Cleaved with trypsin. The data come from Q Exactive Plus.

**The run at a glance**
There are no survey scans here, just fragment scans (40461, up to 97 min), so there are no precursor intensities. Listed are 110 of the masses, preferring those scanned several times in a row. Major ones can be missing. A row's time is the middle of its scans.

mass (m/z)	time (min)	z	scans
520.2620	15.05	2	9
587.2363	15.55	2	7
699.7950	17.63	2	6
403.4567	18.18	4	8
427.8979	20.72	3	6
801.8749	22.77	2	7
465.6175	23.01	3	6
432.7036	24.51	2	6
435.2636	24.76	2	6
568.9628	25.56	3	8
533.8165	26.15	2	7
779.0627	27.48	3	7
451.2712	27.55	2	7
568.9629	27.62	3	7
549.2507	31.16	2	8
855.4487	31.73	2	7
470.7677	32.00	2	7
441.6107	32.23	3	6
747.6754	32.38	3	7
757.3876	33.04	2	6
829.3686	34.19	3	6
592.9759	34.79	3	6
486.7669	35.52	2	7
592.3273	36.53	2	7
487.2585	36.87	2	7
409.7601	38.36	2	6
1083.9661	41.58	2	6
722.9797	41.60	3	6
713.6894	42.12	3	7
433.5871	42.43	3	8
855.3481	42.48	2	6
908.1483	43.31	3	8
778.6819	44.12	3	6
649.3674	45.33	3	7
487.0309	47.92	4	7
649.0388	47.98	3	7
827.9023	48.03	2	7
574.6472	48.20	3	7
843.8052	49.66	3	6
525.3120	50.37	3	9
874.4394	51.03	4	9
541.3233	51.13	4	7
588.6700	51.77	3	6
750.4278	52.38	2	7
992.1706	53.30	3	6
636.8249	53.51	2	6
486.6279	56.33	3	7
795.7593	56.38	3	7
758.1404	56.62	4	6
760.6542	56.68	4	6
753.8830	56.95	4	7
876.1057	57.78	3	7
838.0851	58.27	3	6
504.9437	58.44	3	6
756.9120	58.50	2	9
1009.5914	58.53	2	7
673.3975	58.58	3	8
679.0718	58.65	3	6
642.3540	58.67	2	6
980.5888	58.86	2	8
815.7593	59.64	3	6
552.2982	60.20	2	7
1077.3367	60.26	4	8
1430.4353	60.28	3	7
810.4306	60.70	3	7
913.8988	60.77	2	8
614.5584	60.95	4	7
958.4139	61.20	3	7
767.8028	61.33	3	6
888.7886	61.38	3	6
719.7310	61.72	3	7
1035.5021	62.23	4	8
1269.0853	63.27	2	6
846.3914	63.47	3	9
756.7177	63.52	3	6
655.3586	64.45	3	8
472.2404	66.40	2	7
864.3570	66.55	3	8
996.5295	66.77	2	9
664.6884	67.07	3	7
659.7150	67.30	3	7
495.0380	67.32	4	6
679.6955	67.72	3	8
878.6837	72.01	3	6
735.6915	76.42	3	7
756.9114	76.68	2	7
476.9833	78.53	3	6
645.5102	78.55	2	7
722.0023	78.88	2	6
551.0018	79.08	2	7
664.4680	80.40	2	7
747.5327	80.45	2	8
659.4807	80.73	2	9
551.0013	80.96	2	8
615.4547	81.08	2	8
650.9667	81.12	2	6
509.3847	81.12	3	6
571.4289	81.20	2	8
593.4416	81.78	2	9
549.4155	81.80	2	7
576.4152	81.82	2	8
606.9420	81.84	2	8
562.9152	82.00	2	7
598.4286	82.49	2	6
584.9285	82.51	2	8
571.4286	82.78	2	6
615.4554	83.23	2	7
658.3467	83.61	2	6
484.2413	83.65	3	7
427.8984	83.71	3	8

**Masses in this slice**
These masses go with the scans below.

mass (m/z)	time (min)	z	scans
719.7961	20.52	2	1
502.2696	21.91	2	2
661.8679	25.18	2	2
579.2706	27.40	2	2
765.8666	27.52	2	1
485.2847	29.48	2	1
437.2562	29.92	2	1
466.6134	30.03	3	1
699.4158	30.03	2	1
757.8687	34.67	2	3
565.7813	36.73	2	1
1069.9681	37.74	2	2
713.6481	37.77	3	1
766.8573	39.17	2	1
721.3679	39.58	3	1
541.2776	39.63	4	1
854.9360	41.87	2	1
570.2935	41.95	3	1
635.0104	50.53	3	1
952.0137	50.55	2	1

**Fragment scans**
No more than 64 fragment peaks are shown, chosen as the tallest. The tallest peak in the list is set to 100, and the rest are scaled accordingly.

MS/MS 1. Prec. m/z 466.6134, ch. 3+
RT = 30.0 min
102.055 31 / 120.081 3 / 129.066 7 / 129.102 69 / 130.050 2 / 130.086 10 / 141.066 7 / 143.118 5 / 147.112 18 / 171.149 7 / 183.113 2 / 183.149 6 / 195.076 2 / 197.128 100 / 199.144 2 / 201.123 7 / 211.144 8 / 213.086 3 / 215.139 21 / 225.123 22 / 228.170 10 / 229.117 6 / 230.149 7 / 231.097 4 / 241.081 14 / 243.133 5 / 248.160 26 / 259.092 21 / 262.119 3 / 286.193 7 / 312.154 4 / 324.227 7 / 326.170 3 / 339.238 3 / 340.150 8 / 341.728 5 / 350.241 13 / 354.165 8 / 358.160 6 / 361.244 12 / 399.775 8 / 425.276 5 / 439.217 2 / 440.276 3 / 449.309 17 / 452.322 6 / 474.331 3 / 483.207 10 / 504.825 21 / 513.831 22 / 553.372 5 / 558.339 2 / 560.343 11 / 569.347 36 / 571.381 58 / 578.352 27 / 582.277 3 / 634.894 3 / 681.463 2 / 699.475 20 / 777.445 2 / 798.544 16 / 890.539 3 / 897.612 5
Candidate sequences:
1. ELEEVVKPIITK, near certain
Annotated peaks: 147.112 y(1), 248.160 y(2), 361.244 y(3), 474.331 y(4), 571.381 y(5), 286.193 y(5)(2+), 699.475 y(6), 350.241 y(6)(2+), 798.544 y(7), 399.775 y(7)(2+), 897.612 y(8), 449.309 y(8)(2+), 513.831 y(9)(2+), 578.352 y(10)(2+), 634.894 y(11)(2+), 243.133 b(2), 129.102 y(1)-H2O, 130.086 y(1)-NH3, 230.149 y(2)-H2O, 553.372 y(5)-H2O, 681.463 y(6)-H2O, 341.728 y(6)-NH3(2+), 504.825 y(9)-H2O(2+), 569.347 y(10)-H2O(2+), 225.123 b(2)-H2O, 354.165 b(3)-H2O, 483.207 b(4)-H2O, 582.277 b(5)-H2O, 102.055 a(1), 215.139 a(2), 171.149 int. VV-CO, 183.149 int. PI-CO, 199.144 int. VV, 201.123 int. EV-CO, 211.144 int. PI, 228.170 int. VK, 229.117 int. EV, 231.097 int. EE-CO, 241.081 int. EE-H2O, 259.092 int. EE, 324.227 int. PII, 339.238 int. KPI, 340.150 int. EEV-H2O, 358.160 int. EEV, 425.276 int. PIIT, 452.322 int. KPII

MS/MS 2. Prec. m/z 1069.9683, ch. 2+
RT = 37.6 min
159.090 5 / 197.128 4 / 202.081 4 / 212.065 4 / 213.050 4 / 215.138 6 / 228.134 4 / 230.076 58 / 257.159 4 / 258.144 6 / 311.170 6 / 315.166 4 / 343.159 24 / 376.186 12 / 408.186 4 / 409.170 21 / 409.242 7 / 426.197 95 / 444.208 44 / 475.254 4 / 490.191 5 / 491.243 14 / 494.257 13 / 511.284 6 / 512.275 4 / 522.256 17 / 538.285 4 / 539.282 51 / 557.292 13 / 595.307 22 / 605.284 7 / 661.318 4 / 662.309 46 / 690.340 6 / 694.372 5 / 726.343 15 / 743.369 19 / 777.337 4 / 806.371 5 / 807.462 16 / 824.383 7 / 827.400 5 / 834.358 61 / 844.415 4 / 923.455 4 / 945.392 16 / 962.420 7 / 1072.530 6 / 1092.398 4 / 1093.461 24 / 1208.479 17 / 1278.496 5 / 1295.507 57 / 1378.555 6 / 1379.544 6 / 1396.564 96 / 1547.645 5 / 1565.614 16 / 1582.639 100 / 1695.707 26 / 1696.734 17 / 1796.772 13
Candidate sequences:
1. DNLTLWTSDMQGDGNSEQK, near certain
Annotated peaks: 491.243 y(4), 605.284 y(5), 662.309 y(6), 777.337 y(7), 834.358 y(8), 962.420 y(9), 1093.461 y(10), 1208.479 y(11), 1295.507 y(12), 1396.564 y(13), 1582.639 y(14), 1695.707 y(15), 1796.772 y(16), 230.076 b(2), 343.159 b(3), 444.208 b(4), 557.292 b(5), 743.369 b(6), 844.415 b(7), 257.159 y(2)-H2O, 258.144 y(2)-NH3, 945.392 y(9)-NH3, 1278.496 y(12)-NH3, 1378.555 y(13)-H2O, 1379.544 y(13)-NH3, 1565.614 y(14)-NH3, 212.065 b(2)-H2O, 213.050 b(2)-NH3, 426.197 b(4)-H2O, 539.282 b(5)-H2O, 726.343 b(6)-NH3, 827.400 b(7)-NH3, 202.081 a(2), 315.166 a(3), 197.128 int. LT-H2O, 215.138 int. LT, 228.134 int. NL, 490.191 int. WTSD, 159.090 imm. W

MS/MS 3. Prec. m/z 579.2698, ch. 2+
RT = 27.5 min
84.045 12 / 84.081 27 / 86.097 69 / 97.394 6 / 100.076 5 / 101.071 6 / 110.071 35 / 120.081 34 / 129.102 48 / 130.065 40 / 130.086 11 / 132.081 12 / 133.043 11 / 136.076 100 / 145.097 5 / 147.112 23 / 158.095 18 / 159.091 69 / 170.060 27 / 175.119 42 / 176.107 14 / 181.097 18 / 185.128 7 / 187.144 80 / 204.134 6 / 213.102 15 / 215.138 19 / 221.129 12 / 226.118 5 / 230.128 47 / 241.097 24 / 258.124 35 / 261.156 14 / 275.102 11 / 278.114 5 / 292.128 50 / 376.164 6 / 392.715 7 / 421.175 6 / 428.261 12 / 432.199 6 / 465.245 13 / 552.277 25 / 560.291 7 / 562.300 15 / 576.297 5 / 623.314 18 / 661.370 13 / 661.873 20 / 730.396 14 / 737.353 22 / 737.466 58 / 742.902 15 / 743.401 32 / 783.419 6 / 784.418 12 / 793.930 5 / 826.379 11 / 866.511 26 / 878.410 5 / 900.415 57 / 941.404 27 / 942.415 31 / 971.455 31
Candidate sequences:
1. WAYNASGFNK, near certain
Annotated peaks: 147.112 y(1), 261.156 y(2), 465.245 y(4), 552.277 y(5), 623.314 y(6), 737.353 y(7), 900.415 y(8), 971.455 y(9), 258.124 b(2), 129.102 y(1)-H2O, 130.086 y(1)-NH3, 230.128 a(2), 292.128 int. SGF, 84.081 imm. K-NH3, 120.081 imm. F, 136.076 imm. Y, 159.091 imm. W

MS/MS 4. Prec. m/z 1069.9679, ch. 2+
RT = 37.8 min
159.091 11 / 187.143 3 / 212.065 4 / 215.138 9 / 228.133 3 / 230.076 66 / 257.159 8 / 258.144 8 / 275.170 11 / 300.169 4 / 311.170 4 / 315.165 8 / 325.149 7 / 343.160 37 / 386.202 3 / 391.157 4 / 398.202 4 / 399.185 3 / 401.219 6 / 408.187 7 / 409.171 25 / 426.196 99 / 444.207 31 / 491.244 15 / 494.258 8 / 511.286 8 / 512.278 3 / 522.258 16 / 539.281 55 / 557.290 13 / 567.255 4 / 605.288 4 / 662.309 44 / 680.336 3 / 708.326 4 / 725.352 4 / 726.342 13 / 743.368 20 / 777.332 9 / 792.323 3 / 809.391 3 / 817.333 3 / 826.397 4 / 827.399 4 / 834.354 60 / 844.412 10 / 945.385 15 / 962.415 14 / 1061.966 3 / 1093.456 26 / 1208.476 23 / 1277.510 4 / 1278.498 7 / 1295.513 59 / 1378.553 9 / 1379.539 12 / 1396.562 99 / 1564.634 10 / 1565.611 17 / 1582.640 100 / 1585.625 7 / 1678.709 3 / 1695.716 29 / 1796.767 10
Same precursor as scan 2 and at about the same time. Shared peaks include scan 2's y(9), y(10), y(11), y(12), y(13), y(14), y(15) and y(16).
Candidate sequences:
1. DNLTLWTSDMQGDGNSEQK, near certain
Annotated peaks: 275.170 y(2), 491.244 y(4), 605.288 y(5), 662.309 y(6), 777.332 y(7), 834.354 y(8), 962.415 y(9), 1093.456 y(10), 1208.476 y(11), 1295.513 y(12), 1396.562 y(13), 1582.640 y(14), 1695.716 y(15), 1796.767 y(16), 230.076 b(2), 343.160 b(3), 444.207 b(4), 557.290 b(5), 743.368 b(6), 844.412 b(7), 257.159 y(2)-H2O, 258.144 y(2)-NH3, 386.202 y(3)-H2O, 817.333 y(8)-NH3, 945.385 y(9)-NH3, 1277.510 y(12)-H2O, 1278.498 y(12)-NH3, 1378.553 y(13)-H2O, 1379.539 y(13)-NH3, 1564.634 y(14)-H2O, 1565.611 y(14)-NH3, 1678.709 y(15)-NH3, 212.065 b(2)-H2O, 325.149 b(3)-H2O, 426.196 b(4)-H2O, 539.281 b(5)-H2O, 725.352 b(6)-H2O, 726.342 b(6)-NH3, 826.397 b(7)-H2O, 827.399 b(7)-NH3, 315.165 a(3), 187.143 int. LT-CO, 215.138 int. LT, 228.133 int. NL, 300.169 int. LW, 401.219 int. TLW, 159.091 imm. W

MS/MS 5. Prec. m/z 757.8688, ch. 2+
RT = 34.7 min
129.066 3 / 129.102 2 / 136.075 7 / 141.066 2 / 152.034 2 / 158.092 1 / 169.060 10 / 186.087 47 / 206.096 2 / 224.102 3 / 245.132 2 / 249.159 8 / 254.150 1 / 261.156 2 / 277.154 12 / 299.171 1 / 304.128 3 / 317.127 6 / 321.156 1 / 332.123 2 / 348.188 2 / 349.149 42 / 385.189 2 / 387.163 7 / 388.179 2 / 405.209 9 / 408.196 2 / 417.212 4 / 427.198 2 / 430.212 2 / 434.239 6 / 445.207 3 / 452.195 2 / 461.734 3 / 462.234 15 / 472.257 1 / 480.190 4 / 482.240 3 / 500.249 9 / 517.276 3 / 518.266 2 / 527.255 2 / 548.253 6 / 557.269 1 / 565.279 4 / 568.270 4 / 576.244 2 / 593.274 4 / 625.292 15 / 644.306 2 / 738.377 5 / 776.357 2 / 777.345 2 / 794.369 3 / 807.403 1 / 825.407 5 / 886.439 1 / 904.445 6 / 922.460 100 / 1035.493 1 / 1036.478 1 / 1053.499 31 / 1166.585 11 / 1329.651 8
Candidate sequences:
1. GQYLMPSIGYGSNK, near certain
Annotated peaks: 261.156 y(2), 348.188 y(3), 405.209 y(4), 568.270 y(5), 625.292 y(6), 738.377 y(7), 825.407 y(8), 922.460 y(9), 461.734 y(9)(2+), 1053.499 y(10), 527.255 y(10)(2+), 1166.585 y(11), 1329.651 y(12), 186.087 b(2), 349.149 b(3), 462.234 b(4), 593.274 b(5), 129.102 y(1)-H2O, 388.179 y(4)-NH3, 807.403 y(8)-H2O, 904.445 y(9)-H2O, 1035.493 y(10)-H2O, 1036.478 y(10)-NH3, 169.060 b(2)-NH3, 332.123 b(3)-NH3, 445.207 b(4)-NH3, 576.244 b(5)-NH3, 158.092 a(2), 321.156 a(3), 434.239 a(4), 565.279 a(5), 245.132 int. LM, 249.159 int. YL-CO, 277.154 int. YL, 408.196 int. YLM, 136.075 imm. Y

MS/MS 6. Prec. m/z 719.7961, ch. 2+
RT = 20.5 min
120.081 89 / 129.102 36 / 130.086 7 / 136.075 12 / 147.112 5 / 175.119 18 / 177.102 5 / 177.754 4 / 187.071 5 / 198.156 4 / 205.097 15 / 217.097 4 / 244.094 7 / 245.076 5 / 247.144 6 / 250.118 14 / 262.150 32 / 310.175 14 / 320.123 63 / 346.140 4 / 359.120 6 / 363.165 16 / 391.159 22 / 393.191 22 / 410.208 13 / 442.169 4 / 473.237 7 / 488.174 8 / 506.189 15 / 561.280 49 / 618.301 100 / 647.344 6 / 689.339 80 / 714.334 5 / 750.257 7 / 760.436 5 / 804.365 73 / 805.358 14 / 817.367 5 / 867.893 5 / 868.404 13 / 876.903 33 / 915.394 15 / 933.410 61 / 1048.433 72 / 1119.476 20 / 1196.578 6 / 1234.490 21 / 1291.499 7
Candidate sequences:
1. FGDADEDAGPAMSR, near certain
Annotated peaks: 175.119 y(1), 262.150 y(2), 393.191 y(3), 561.280 y(5), 618.301 y(6), 689.339 y(7), 804.365 y(8), 933.410 y(9), 1048.433 y(10), 1119.476 y(11), 1234.490 y(12), 205.097 b(2), 320.123 b(3), 391.159 b(4), 506.189 b(5), 750.257 b(7), 915.394 y(9)-H2O, 488.174 b(5)-H2O, 177.102 a(2), 363.165 a(4), 187.071 int. DA, 244.094 int. GDA, 245.076 int. DE, 359.120 int. GDAD, 120.081 imm. F

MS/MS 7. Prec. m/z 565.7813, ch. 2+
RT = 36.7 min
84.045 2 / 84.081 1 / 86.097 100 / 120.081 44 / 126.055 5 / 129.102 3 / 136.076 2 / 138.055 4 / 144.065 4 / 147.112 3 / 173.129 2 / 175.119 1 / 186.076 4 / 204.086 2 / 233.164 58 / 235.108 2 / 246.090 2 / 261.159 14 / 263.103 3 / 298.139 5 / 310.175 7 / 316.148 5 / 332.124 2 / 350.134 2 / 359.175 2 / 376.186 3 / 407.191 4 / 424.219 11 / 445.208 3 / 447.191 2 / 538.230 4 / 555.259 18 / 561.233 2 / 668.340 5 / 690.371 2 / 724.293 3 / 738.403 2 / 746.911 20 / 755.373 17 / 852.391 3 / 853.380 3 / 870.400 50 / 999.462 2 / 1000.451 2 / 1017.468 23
Candidate sequences:
1. IFDSIMNYK, near certain
Annotated peaks: 147.112 y(1), 310.175 y(2), 424.219 y(3), 555.259 y(4), 668.340 y(5), 755.373 y(6), 870.400 y(7), 1017.468 y(8), 261.159 b(2), 376.186 b(3), 129.102 y(1)-H2O, 407.191 y(3)-NH3, 538.230 y(4)-NH3, 852.391 y(7)-H2O, 853.380 y(7)-NH3, 999.462 y(8)-H2O, 445.208 b(4)-H2O, 233.164 a(2), 235.108 int. FD-CO, 246.090 int. MN, 263.103 int. FD, 298.139 int. DSI-H2O, 316.148 int. DSI, 332.124 int. FDS-H2O, 350.134 int. FDS, 359.175 int. IMN, 447.191 int. DSIM, 84.081 imm. K-NH3, 86.097 imm. L/I, 120.081 imm. F, 136.076 imm. Y

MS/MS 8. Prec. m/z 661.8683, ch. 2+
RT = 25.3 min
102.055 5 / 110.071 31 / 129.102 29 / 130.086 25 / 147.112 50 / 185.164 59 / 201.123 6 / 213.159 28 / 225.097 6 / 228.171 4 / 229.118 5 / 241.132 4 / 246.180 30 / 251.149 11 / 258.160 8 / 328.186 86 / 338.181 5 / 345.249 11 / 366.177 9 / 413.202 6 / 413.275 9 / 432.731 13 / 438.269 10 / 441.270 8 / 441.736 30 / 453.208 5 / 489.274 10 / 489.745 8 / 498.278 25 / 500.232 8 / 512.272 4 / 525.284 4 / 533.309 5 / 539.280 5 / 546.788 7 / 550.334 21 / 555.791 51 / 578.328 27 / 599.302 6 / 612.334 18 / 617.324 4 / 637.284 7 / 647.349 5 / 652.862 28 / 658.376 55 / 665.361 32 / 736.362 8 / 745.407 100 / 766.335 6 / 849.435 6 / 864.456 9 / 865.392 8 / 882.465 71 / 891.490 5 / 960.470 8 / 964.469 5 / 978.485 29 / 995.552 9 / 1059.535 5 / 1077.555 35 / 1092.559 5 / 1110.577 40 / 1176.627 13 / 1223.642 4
Candidate sequences:
1. VIDLHSPSEVVK, near certain
Annotated peaks: 147.112 y(1), 246.180 y(2), 345.249 y(3), 658.376 y(6), 745.407 y(7), 882.465 y(8), 441.736 y(8)(2+), 995.552 y(9), 498.278 y(9)(2+), 1110.577 y(10), 555.791 y(10)(2+), 612.334 y(11)(2+), 213.159 b(2), 328.186 b(3), 441.270 b(4), 578.328 b(5), 665.361 b(6), 978.485 b(9), 489.745 b(9)(2+), 1077.555 b(10), 539.280 b(10)(2+), 1176.627 b(11), 129.102 y(1)-H2O, 130.086 y(1)-NH3, 228.171 y(2)-H2O, 864.456 y(8)-H2O, 432.731 y(8)-H2O(2+), 489.274 y(9)-H2O(2+), 1092.559 y(10)-H2O, 546.788 y(10)-H2O(2+), 647.349 b(6)-H2O, 960.470 b(9)-H2O, 1059.535 b(10)-H2O, 185.164 a(2), 413.275 a(4), 550.334 a(5), 652.862 precursor-H2O(2+), 201.123 int. ID-CO, 225.097 int. HS, 229.118 int. ID, 251.149 int. LH, 338.181 int. LHS, 366.177 int. DLH, 413.202 int. PSEV, 453.208 int. DLHS, 512.272 int. PSEVV, 102.055 imm. E, 110.071 imm. H

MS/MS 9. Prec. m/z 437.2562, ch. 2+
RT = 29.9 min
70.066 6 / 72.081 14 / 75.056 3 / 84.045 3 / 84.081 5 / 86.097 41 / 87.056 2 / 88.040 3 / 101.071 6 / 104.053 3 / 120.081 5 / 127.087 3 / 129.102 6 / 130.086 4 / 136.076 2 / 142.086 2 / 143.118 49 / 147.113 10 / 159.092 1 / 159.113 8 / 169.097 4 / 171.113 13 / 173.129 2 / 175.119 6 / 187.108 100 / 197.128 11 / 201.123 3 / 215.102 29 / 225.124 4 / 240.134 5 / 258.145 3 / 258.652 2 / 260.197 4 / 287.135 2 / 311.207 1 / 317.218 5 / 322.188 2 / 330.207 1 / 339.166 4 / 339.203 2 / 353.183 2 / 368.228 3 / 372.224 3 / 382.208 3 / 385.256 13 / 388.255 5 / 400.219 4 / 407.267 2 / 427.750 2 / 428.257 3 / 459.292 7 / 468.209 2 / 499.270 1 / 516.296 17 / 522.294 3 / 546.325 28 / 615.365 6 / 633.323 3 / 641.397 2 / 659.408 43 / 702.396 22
Candidate sequences:
1. DVLSAAGLK, near certain
Annotated peaks: 147.113 y(1), 260.197 y(2), 317.218 y(3), 388.255 y(4), 459.292 y(5), 546.325 y(6), 659.408 y(7), 330.207 y(7)(2+), 215.102 b(2), 129.102 y(1)-H2O, 130.086 y(1)-NH3, 641.397 y(7)-H2O, 88.040 a(1), 187.108 a(2), 143.118 int. GL-CO, 171.113 int. GL, 173.129 int. LS-CO, 201.123 int. LS, 287.135 int. SAAG, 72.081 imm. V, 84.081 imm. K-NH3, 86.097 imm. L/I

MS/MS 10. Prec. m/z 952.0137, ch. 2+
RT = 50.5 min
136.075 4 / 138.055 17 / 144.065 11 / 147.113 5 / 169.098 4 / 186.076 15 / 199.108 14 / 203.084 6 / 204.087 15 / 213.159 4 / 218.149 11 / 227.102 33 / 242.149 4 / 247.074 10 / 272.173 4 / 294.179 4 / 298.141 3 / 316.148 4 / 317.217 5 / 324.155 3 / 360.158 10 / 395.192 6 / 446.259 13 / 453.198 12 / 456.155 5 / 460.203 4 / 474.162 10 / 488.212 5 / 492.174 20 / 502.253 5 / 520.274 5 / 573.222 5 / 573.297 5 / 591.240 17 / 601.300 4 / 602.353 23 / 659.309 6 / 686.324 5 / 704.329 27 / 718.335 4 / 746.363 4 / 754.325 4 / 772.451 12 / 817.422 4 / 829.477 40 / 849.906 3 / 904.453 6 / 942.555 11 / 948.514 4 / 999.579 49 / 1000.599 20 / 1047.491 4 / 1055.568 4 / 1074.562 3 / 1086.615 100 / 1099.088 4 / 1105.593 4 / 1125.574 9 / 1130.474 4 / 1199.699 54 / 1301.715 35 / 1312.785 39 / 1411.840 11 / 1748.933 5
Candidate sequences:
1. MASSDVLISGLGGLGVEVAK, near certain
Annotated peaks: 147.113 y(1), 218.149 y(2), 317.217 y(3), 446.259 y(4), 602.353 y(6), 772.451 y(8), 829.477 y(9), 942.555 y(10), 999.579 y(11), 1086.615 y(12), 1199.699 y(13), 1312.785 y(14), 1411.840 y(15), 203.084 b(2), 492.174 b(5), 591.240 b(6), 704.329 b(7), 817.422 b(8), 904.453 b(9), 1074.562 b(11), 474.162 b(5)-H2O, 686.324 b(7)-H2O, 213.159 int. VL

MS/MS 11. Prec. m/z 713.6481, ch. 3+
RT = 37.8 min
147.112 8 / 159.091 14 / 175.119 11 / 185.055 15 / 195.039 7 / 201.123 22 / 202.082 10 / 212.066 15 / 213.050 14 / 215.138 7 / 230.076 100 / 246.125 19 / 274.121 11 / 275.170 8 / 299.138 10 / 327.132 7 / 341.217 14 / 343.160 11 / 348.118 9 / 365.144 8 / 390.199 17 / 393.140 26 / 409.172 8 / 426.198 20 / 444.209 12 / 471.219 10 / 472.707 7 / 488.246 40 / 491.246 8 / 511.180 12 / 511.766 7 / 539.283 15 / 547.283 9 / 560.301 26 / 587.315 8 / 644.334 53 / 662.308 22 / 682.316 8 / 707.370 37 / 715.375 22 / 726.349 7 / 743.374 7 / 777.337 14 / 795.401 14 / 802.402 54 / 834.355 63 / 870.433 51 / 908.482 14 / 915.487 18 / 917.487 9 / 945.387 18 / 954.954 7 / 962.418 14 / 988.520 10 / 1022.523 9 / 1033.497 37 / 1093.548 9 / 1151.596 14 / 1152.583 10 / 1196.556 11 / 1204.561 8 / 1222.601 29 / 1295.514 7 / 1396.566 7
Same neutral mass as scan 2, in a different charge state and at about the same time. Recurring here: that scan's b(6), y(4), y(6), y(7), y(8), y(9), y(12) and y(13).
Candidate sequences:
1. DNLTLWTSDMQGDGNSEQK, near certain
Annotated peaks: 147.112 y(1), 275.170 y(2), 491.246 y(4), 246.125 y(4)(2+), 662.308 y(6), 777.337 y(7), 834.355 y(8), 962.418 y(9), 1295.514 y(12), 1396.566 y(13), 230.076 b(2), 343.160 b(3), 444.209 b(4), 743.374 b(6), 409.172 y(8)-NH3(2+), 945.387 y(9)-NH3, 472.707 y(9)-H2O(2+), 212.066 b(2)-H2O, 213.050 b(2)-NH3, 426.198 b(4)-H2O, 539.283 b(5)-H2O, 726.349 b(6)-NH3, 202.082 a(2), 715.375 a(6), 488.246 int. LWTS, 159.091 imm. W

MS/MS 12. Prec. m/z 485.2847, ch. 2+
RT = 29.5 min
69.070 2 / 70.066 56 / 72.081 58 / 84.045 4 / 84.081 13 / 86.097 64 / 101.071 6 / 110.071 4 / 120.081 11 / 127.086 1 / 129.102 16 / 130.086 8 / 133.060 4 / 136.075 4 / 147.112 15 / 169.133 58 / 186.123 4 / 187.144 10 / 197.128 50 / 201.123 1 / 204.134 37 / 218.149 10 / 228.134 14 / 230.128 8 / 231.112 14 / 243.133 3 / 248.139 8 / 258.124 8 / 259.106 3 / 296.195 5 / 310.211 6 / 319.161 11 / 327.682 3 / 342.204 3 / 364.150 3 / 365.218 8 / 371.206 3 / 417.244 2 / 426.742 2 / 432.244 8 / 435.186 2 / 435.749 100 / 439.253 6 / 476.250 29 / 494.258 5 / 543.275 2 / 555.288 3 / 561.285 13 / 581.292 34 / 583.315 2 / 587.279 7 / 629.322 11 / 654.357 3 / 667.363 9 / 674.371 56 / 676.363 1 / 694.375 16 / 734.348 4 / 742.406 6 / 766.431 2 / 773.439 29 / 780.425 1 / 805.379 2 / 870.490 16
Candidate sequences:
1. VPVLEIDGK, near certain
Annotated peaks: 147.112 y(1), 204.134 y(2), 319.161 y(3), 432.244 y(4), 561.285 y(5), 674.371 y(6), 773.439 y(7), 870.490 y(8), 435.749 y(8)(2+), 197.128 b(2), 296.195 b(3), 766.431 b(7), 129.102 y(1)-H2O, 130.086 y(1)-NH3, 186.123 y(2)-H2O, 543.275 y(5)-H2O, 426.742 y(8)-H2O(2+), 169.133 a(2), 243.133 int. LE, 310.211 int. PVL, 342.204 int. VLE, 439.253 int. PVLE, 667.363 int. PVLEID, 70.066 imm. P, 72.081 imm. V, 84.045 imm. E-H2O, 84.081 imm. K-NH3, 86.097 imm. L/I

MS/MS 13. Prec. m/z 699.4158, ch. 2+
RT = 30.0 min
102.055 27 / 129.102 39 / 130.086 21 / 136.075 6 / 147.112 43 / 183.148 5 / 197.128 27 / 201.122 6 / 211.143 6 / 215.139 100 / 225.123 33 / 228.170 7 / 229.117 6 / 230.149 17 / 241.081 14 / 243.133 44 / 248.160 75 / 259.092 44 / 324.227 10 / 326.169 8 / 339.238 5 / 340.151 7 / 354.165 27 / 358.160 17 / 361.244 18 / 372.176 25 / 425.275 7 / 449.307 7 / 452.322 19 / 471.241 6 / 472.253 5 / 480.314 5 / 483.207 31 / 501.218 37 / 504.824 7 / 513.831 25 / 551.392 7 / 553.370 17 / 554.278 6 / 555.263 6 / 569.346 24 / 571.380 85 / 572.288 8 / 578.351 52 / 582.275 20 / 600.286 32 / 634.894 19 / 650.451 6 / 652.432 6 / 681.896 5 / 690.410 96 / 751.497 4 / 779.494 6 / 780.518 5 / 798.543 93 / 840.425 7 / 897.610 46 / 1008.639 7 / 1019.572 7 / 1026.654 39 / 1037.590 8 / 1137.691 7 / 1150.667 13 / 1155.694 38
Same neutral mass as scan 1, in a different charge state and at about the same time. Shared peaks include scan 1's y(3), y(5), y(7), y(8), y(8)(2+), y(9)(2+), y(10)(2+) and y(11)(2+).
Candidate sequences:
1. ELEEVVKPIITK, near certain
Annotated peaks: 147.112 y(1), 248.160 y(2), 361.244 y(3), 571.380 y(5), 798.543 y(7), 897.610 y(8), 449.307 y(8)(2+), 1026.654 y(9), 513.831 y(9)(2+), 1155.694 y(10), 578.351 y(10)(2+), 634.894 y(11)(2+), 243.133 b(2), 372.176 b(3), 501.218 b(4), 600.286 b(5), 1037.590 b(9), 1150.667 b(10), 129.102 y(1)-H2O, 130.086 y(1)-NH3, 230.149 y(2)-H2O, 553.370 y(5)-H2O, 1008.639 y(9)-H2O, 504.824 y(9)-H2O(2+), 1137.691 y(10)-H2O, 569.346 y(10)-H2O(2+), 225.123 b(2)-H2O, 354.165 b(3)-H2O, 483.207 b(4)-H2O, 582.275 b(5)-H2O, 1019.572 b(9)-H2O, 102.055 a(1), 215.139 a(2), 572.288 a(5), 690.410 precursor-H2O(2+), 183.148 int. PI-CO, 201.122 int. EV-CO, 211.143 int. PI, 228.170 int. VK, 229.117 int. EV, 241.081 int. EE-H2O, 259.092 int. EE, 324.227 int. PII, 339.238 int. KPI, 340.151 int. EEV-H2O, 358.160 int. EEV, 425.275 int. PIIT, 452.322 int. KPII, 471.241 int. LEEV

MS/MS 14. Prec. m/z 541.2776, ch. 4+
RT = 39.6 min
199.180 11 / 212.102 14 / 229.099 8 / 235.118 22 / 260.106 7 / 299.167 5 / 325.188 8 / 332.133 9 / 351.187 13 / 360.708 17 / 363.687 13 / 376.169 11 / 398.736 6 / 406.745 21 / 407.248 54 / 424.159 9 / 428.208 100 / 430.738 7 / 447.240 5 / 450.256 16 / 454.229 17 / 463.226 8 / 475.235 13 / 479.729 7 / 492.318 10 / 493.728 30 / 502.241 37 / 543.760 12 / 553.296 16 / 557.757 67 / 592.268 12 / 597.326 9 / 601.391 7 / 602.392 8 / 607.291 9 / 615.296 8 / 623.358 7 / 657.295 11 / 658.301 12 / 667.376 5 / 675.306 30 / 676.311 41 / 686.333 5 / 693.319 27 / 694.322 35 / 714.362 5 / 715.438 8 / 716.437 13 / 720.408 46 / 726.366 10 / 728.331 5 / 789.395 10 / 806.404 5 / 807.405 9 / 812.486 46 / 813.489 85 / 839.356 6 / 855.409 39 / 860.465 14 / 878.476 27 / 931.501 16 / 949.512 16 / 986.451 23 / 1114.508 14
Candidate sequences:
1. RGHVFEEMQVAGTPMFVVK, near certain
Annotated peaks: 492.318 y(4), 623.358 y(5), 720.408 y(6), 360.708 y(6)(2+), 878.476 y(8), 949.512 y(9), 351.187 b(3), 450.256 b(4), 597.326 b(5), 299.167 b(5)(2+), 726.366 b(6), 363.687 b(6)(2+), 855.409 b(7), 428.208 b(7)(2+), 986.451 b(8), 493.728 b(8)(2+), 1114.508 b(9), 557.757 b(9)(2+), 607.291 b(10)(2+), 860.465 y(8)-H2O, 430.738 y(8)-H2O(2+), 931.501 y(9)-H2O, 229.099 int. PM, 260.106 int. MQ, 376.169 int. PMF, 475.235 int. PMFV
Probably mixed in: HPDLETIPNLEVIK (3+, m/z 539.97): 235.118 b(2), 463.226 b(4), 592.268 b(5), 601.391 y(5), 693.319 b(6), 715.438 y(6), 806.404 b(7), 812.486 y(7)

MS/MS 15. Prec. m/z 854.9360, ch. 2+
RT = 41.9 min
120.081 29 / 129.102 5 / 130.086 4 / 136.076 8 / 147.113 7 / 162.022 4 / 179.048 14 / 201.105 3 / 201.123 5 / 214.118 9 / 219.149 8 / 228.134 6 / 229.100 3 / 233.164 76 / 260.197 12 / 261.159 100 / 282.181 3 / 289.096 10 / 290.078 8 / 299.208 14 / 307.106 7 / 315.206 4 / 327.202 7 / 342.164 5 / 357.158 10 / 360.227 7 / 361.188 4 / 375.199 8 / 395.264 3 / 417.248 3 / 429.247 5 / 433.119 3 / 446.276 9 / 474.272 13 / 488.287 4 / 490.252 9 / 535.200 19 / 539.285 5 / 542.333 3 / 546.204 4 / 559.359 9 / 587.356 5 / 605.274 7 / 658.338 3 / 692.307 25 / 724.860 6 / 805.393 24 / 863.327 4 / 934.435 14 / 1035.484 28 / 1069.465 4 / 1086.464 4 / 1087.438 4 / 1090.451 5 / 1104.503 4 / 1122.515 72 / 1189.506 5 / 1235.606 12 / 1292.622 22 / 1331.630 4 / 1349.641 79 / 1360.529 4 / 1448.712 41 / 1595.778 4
Candidate sequences: no confident match

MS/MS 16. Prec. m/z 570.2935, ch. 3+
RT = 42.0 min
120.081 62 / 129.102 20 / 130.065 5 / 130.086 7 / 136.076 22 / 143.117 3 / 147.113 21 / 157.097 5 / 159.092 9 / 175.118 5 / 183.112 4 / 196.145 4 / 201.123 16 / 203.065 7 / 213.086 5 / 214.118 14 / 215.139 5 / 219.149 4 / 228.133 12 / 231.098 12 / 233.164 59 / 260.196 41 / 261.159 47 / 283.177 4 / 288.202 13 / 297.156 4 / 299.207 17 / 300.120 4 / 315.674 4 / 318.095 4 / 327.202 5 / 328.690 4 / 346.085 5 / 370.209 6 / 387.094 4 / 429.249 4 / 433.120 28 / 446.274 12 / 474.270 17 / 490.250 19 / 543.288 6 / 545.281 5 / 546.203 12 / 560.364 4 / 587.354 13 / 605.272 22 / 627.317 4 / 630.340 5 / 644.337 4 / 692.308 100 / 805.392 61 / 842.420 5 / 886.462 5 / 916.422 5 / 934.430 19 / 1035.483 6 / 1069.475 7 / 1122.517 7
Candidate sequences: none found

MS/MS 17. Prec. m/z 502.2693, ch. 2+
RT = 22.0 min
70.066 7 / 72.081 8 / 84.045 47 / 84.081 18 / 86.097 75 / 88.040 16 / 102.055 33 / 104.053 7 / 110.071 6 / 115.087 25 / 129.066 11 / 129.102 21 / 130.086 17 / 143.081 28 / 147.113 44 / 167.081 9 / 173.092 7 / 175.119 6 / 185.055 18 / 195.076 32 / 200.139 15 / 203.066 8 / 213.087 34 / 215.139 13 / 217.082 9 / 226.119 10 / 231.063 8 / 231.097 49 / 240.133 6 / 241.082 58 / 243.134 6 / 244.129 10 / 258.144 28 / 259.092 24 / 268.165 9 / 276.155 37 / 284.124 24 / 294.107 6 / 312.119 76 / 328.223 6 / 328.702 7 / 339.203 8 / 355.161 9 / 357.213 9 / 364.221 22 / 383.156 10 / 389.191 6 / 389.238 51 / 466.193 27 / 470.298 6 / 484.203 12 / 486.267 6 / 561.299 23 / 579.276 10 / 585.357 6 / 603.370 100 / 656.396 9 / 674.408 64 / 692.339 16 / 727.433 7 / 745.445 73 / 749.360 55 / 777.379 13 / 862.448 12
Candidate sequences:
1. EEAATLLEK, near certain
Annotated peaks: 147.113 y(1), 276.155 y(2), 389.238 y(3), 603.370 y(5), 674.408 y(6), 745.445 y(7), 259.092 b(2), 129.102 y(1)-H2O, 130.086 y(1)-NH3, 258.144 y(2)-H2O, 585.357 y(5)-H2O, 656.396 y(6)-H2O, 328.702 y(6)-H2O(2+), 727.433 y(7)-H2O, 364.221 y(7)-H2O(2+), 241.082 b(2)-H2O, 312.119 b(3)-H2O, 383.156 b(4)-H2O, 484.203 b(5)-H2O, 102.055 a(1), 231.097 a(2), 115.087 int. AA-CO, 143.081 int. AA, 173.092 int. AT, 215.139 int. TL, 226.119 int. AAT-H2O, 243.134 int. LE, 244.129 int. AAT, 328.223 int. TLL, 357.213 int. AATL, 84.045 imm. E-H2O, 84.081 imm. K-NH3, 86.097 imm. L/I

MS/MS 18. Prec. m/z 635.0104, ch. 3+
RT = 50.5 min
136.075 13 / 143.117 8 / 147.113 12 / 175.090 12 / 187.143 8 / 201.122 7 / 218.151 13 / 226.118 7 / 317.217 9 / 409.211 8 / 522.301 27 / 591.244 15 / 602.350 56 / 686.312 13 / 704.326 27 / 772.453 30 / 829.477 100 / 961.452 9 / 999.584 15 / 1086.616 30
The same neutral mass as scan 10, at another charge and at about the same time. Shared peaks include scan 10's y(1), y(2), y(3), y(6), y(8), y(9), y(11) and y(12).
Candidate sequences:
1. MASSDVLISGLGGLGVEVAK, near certain
Annotated peaks: 147.113 y(1), 218.151 y(2), 317.217 y(3), 602.350 y(6), 772.453 y(8), 829.477 y(9), 999.584 y(11), 1086.616 y(12), 591.244 b(6), 704.326 b(7), 201.122 y(2)-NH3, 686.312 b(7)-H2O, 175.090 a(2)

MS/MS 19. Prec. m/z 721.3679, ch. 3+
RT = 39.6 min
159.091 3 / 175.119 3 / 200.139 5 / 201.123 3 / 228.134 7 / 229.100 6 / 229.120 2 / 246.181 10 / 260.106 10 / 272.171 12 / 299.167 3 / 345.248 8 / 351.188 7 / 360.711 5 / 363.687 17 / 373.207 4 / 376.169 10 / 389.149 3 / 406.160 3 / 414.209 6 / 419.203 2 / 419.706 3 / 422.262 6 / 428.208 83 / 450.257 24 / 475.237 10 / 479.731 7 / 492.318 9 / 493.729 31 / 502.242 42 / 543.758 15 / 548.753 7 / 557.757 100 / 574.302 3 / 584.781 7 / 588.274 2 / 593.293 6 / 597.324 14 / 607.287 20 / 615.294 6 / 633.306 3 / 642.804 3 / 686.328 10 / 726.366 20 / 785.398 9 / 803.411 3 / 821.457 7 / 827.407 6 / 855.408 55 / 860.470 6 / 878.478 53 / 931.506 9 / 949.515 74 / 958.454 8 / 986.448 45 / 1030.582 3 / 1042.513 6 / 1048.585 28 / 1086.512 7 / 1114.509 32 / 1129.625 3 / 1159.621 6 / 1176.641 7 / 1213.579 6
Same neutral mass as scan 14, in a different charge state and at about the same time. Shared peaks include that scan's b(8)(2+), b(9), b(9)(2+), b(10)(2+), y(4), y(6)(2+), y(8) and y(9).
Candidate sequences:
1. RGHVFEEMQVAGTPMFVVK, near certain
Annotated peaks: 246.181 y(2), 345.248 y(3), 492.318 y(4), 360.711 y(6)(2+), 821.457 y(7), 878.478 y(8), 949.515 y(9), 1048.585 y(10), 1176.641 y(11), 351.188 b(3), 450.257 b(4), 597.324 b(5), 299.167 b(5)(2+), 726.366 b(6), 363.687 b(6)(2+), 855.408 b(7), 428.208 b(7)(2+), 986.448 b(8), 493.729 b(8)(2+), 1114.509 b(9), 557.757 b(9)(2+), 1213.579 b(10), 607.287 b(10)(2+), 642.804 b(11)(2+), 860.470 y(8)-H2O, 931.506 y(9)-H2O, 1030.582 y(10)-H2O, 1159.621 y(11)-NH3, 419.203 b(7)-H2O(2+), 548.753 b(9)-H2O(2+), 422.262 a(4), 958.454 a(8), 1086.512 a(9), 200.139 int. QV-CO, 228.134 int. QV, 229.100 int. PM, 260.106 int. MQ, 376.169 int. PMF, 389.149 int. EMQ, 406.160 int. FEE, 475.237 int. PMFV, 574.302 int. PMFVV

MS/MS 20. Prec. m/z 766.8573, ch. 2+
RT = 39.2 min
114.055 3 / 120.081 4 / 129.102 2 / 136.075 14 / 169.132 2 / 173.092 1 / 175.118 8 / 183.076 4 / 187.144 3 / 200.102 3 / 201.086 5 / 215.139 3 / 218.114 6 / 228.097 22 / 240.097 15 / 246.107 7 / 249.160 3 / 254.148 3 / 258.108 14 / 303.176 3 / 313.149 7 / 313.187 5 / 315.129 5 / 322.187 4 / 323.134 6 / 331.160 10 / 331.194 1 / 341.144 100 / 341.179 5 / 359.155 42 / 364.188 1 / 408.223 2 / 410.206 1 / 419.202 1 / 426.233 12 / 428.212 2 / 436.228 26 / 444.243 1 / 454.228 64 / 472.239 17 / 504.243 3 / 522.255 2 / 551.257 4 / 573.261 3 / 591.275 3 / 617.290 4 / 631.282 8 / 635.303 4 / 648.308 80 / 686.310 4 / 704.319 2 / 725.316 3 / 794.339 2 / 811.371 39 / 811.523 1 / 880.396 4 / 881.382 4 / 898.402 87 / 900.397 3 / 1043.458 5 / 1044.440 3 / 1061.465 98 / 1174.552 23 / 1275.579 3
Candidate sequences:
1. (+42.01)-ASGTLYSYPDNFR, near certain
Annotated peaks: 175.118 y(1), 322.187 y(2), 436.228 y(3), 551.257 y(4), 648.308 y(5), 811.371 y(6), 898.402 y(7), 1061.465 y(8), 1174.552 y(9), 114.055 b(1), 201.086 b(2), 258.108 b(3), 359.155 b(4), 472.239 b(5), 635.303 b(6), 419.202 y(3)-NH3, 631.282 y(5)-NH3, 794.339 y(6)-NH3, 880.396 y(7)-H2O, 881.382 y(7)-NH3, 1043.458 y(8)-H2O, 1044.440 y(8)-NH3, 183.076 b(2)-H2O, 240.097 b(3)-H2O, 341.144 b(4)-H2O, 454.228 b(5)-H2O, 617.290 b(6)-H2O, 704.319 b(7)-H2O, 173.092 a(2), 331.160 a(4), 444.243 a(5), 187.144 int. TL-CO, 215.139 int. TL, 228.097 int. SGT-H2O, 246.107 int. SGT, 364.188 int. LYS, 120.081 imm. F, 136.075 imm. Y

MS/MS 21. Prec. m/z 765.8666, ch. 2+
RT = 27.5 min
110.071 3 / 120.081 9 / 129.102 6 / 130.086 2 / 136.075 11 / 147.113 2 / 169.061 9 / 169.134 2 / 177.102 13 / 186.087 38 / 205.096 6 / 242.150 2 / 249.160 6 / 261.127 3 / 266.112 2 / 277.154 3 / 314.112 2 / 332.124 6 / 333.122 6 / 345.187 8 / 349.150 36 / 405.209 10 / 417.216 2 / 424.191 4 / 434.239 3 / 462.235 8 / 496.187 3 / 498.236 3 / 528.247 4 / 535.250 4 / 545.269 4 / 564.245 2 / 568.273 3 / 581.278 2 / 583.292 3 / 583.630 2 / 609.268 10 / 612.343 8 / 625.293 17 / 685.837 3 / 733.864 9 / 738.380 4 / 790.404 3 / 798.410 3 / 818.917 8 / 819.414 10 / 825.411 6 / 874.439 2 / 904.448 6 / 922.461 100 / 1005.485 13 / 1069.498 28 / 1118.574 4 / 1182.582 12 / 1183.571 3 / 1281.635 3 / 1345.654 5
Against scan 5, this peptide measures about 16.00 Da heavier. The peaks in common include that scan's b(3), b(4), y(4), y(5), y(6), y(7), y(8) and y(9). Shifted by that mass, divided by the ion's charge: scan 5's b(5) to 609.268, y(10) to 1069.498, y(10)(2+) to 535.250, y(11) to 1182.582, y(12) to 1345.654.
Candidate sequences:
1. GQYLM(+15.99)PSIGYGSNK, near certain
Annotated peaks: 147.113 y(1), 405.209 y(4), 568.273 y(5), 625.293 y(6), 738.380 y(7), 825.411 y(8), 922.461 y(9), 1069.498 y(10), 535.250 y(10)(2+), 1182.582 y(11), 1345.654 y(12), 186.087 b(2), 349.150 b(3), 462.235 b(4), 609.268 b(5), 129.102 y(1)-H2O, 130.086 y(1)-NH3, 904.448 y(9)-H2O, 169.061 b(2)-NH3, 332.124 b(3)-NH3, 545.269 b(5)-CH4SO, 434.239 a(4), 581.278 a(5), 733.864 precursor-CH4SO(2+), 249.160 int. YL-CO, 261.127 int. LM(+15.99), 277.154 int. YL, 424.191 int. YLM(+15.99), 136.075 imm. Y

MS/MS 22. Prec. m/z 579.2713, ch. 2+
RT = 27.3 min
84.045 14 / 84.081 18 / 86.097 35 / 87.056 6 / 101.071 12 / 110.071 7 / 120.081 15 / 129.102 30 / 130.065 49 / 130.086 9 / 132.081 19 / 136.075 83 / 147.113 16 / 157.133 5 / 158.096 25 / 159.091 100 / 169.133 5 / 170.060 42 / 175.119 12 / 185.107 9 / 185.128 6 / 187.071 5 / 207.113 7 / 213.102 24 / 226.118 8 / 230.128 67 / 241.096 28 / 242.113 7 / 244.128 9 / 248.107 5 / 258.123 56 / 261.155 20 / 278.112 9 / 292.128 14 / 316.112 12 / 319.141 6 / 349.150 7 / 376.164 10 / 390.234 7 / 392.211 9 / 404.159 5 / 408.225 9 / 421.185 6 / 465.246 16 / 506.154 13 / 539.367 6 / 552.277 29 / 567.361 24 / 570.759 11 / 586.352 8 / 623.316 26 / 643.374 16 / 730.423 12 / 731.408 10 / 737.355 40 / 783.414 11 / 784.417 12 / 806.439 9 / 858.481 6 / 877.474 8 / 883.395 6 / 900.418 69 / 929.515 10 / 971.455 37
Same precursor as scan 3 and at about the same time. The peaks in common include that scan's y(1), y(2), y(4), y(5), y(6), y(7), y(8) and y(9).
Candidate sequences:
1. WAYNASGFNK, near certain
Annotated peaks: 147.113 y(1), 261.155 y(2), 408.225 y(3), 465.246 y(4), 552.277 y(5), 623.316 y(6), 737.355 y(7), 900.418 y(8), 971.455 y(9), 258.123 b(2), 421.185 b(3), 129.102 y(1)-H2O, 130.086 y(1)-NH3, 244.128 y(2)-NH3, 883.395 y(8)-NH3, 230.128 a(2), 570.759 precursor-NH3(2+), 278.112 int. YN, 292.128 int. SGF, 319.141 int. GFN, 349.150 int. AYN, 84.081 imm. K-NH3, 87.056 imm. N, 120.081 imm. F, 136.075 imm. Y, 159.091 imm. W

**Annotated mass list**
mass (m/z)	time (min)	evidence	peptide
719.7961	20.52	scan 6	FGDADEDAGPAMSR
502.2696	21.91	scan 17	EEAATLLEK
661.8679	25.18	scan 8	VIDLHSPSEVVK
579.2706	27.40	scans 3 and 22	WAYNASGFNK
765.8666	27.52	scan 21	GQYLM(+15.99)PSIGYGSNK
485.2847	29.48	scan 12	VPVLEIDGK
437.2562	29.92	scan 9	DVLSAAGLK
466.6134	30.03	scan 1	ELEEVVKPIITK
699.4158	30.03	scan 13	ELEEVVKPIITK
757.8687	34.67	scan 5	GQYLMPSIGYGSNK
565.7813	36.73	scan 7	IFDSIMNYK
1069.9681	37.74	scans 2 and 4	DNLTLWTSDMQGDGNSEQK
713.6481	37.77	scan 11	DNLTLWTSDMQGDGNSEQK
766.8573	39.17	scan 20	(+42.01)-ASGTLYSYPDNFR
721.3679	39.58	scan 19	RGHVFEEMQVAGTPMFVVK
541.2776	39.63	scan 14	RGHVFEEMQVAGTPMFVVK
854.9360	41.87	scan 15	unassigned
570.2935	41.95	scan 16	unassigned
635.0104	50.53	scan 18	MASSDVLISGLGGLGVEVAK
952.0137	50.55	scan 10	MASSDVLISGLGGLGVEVAK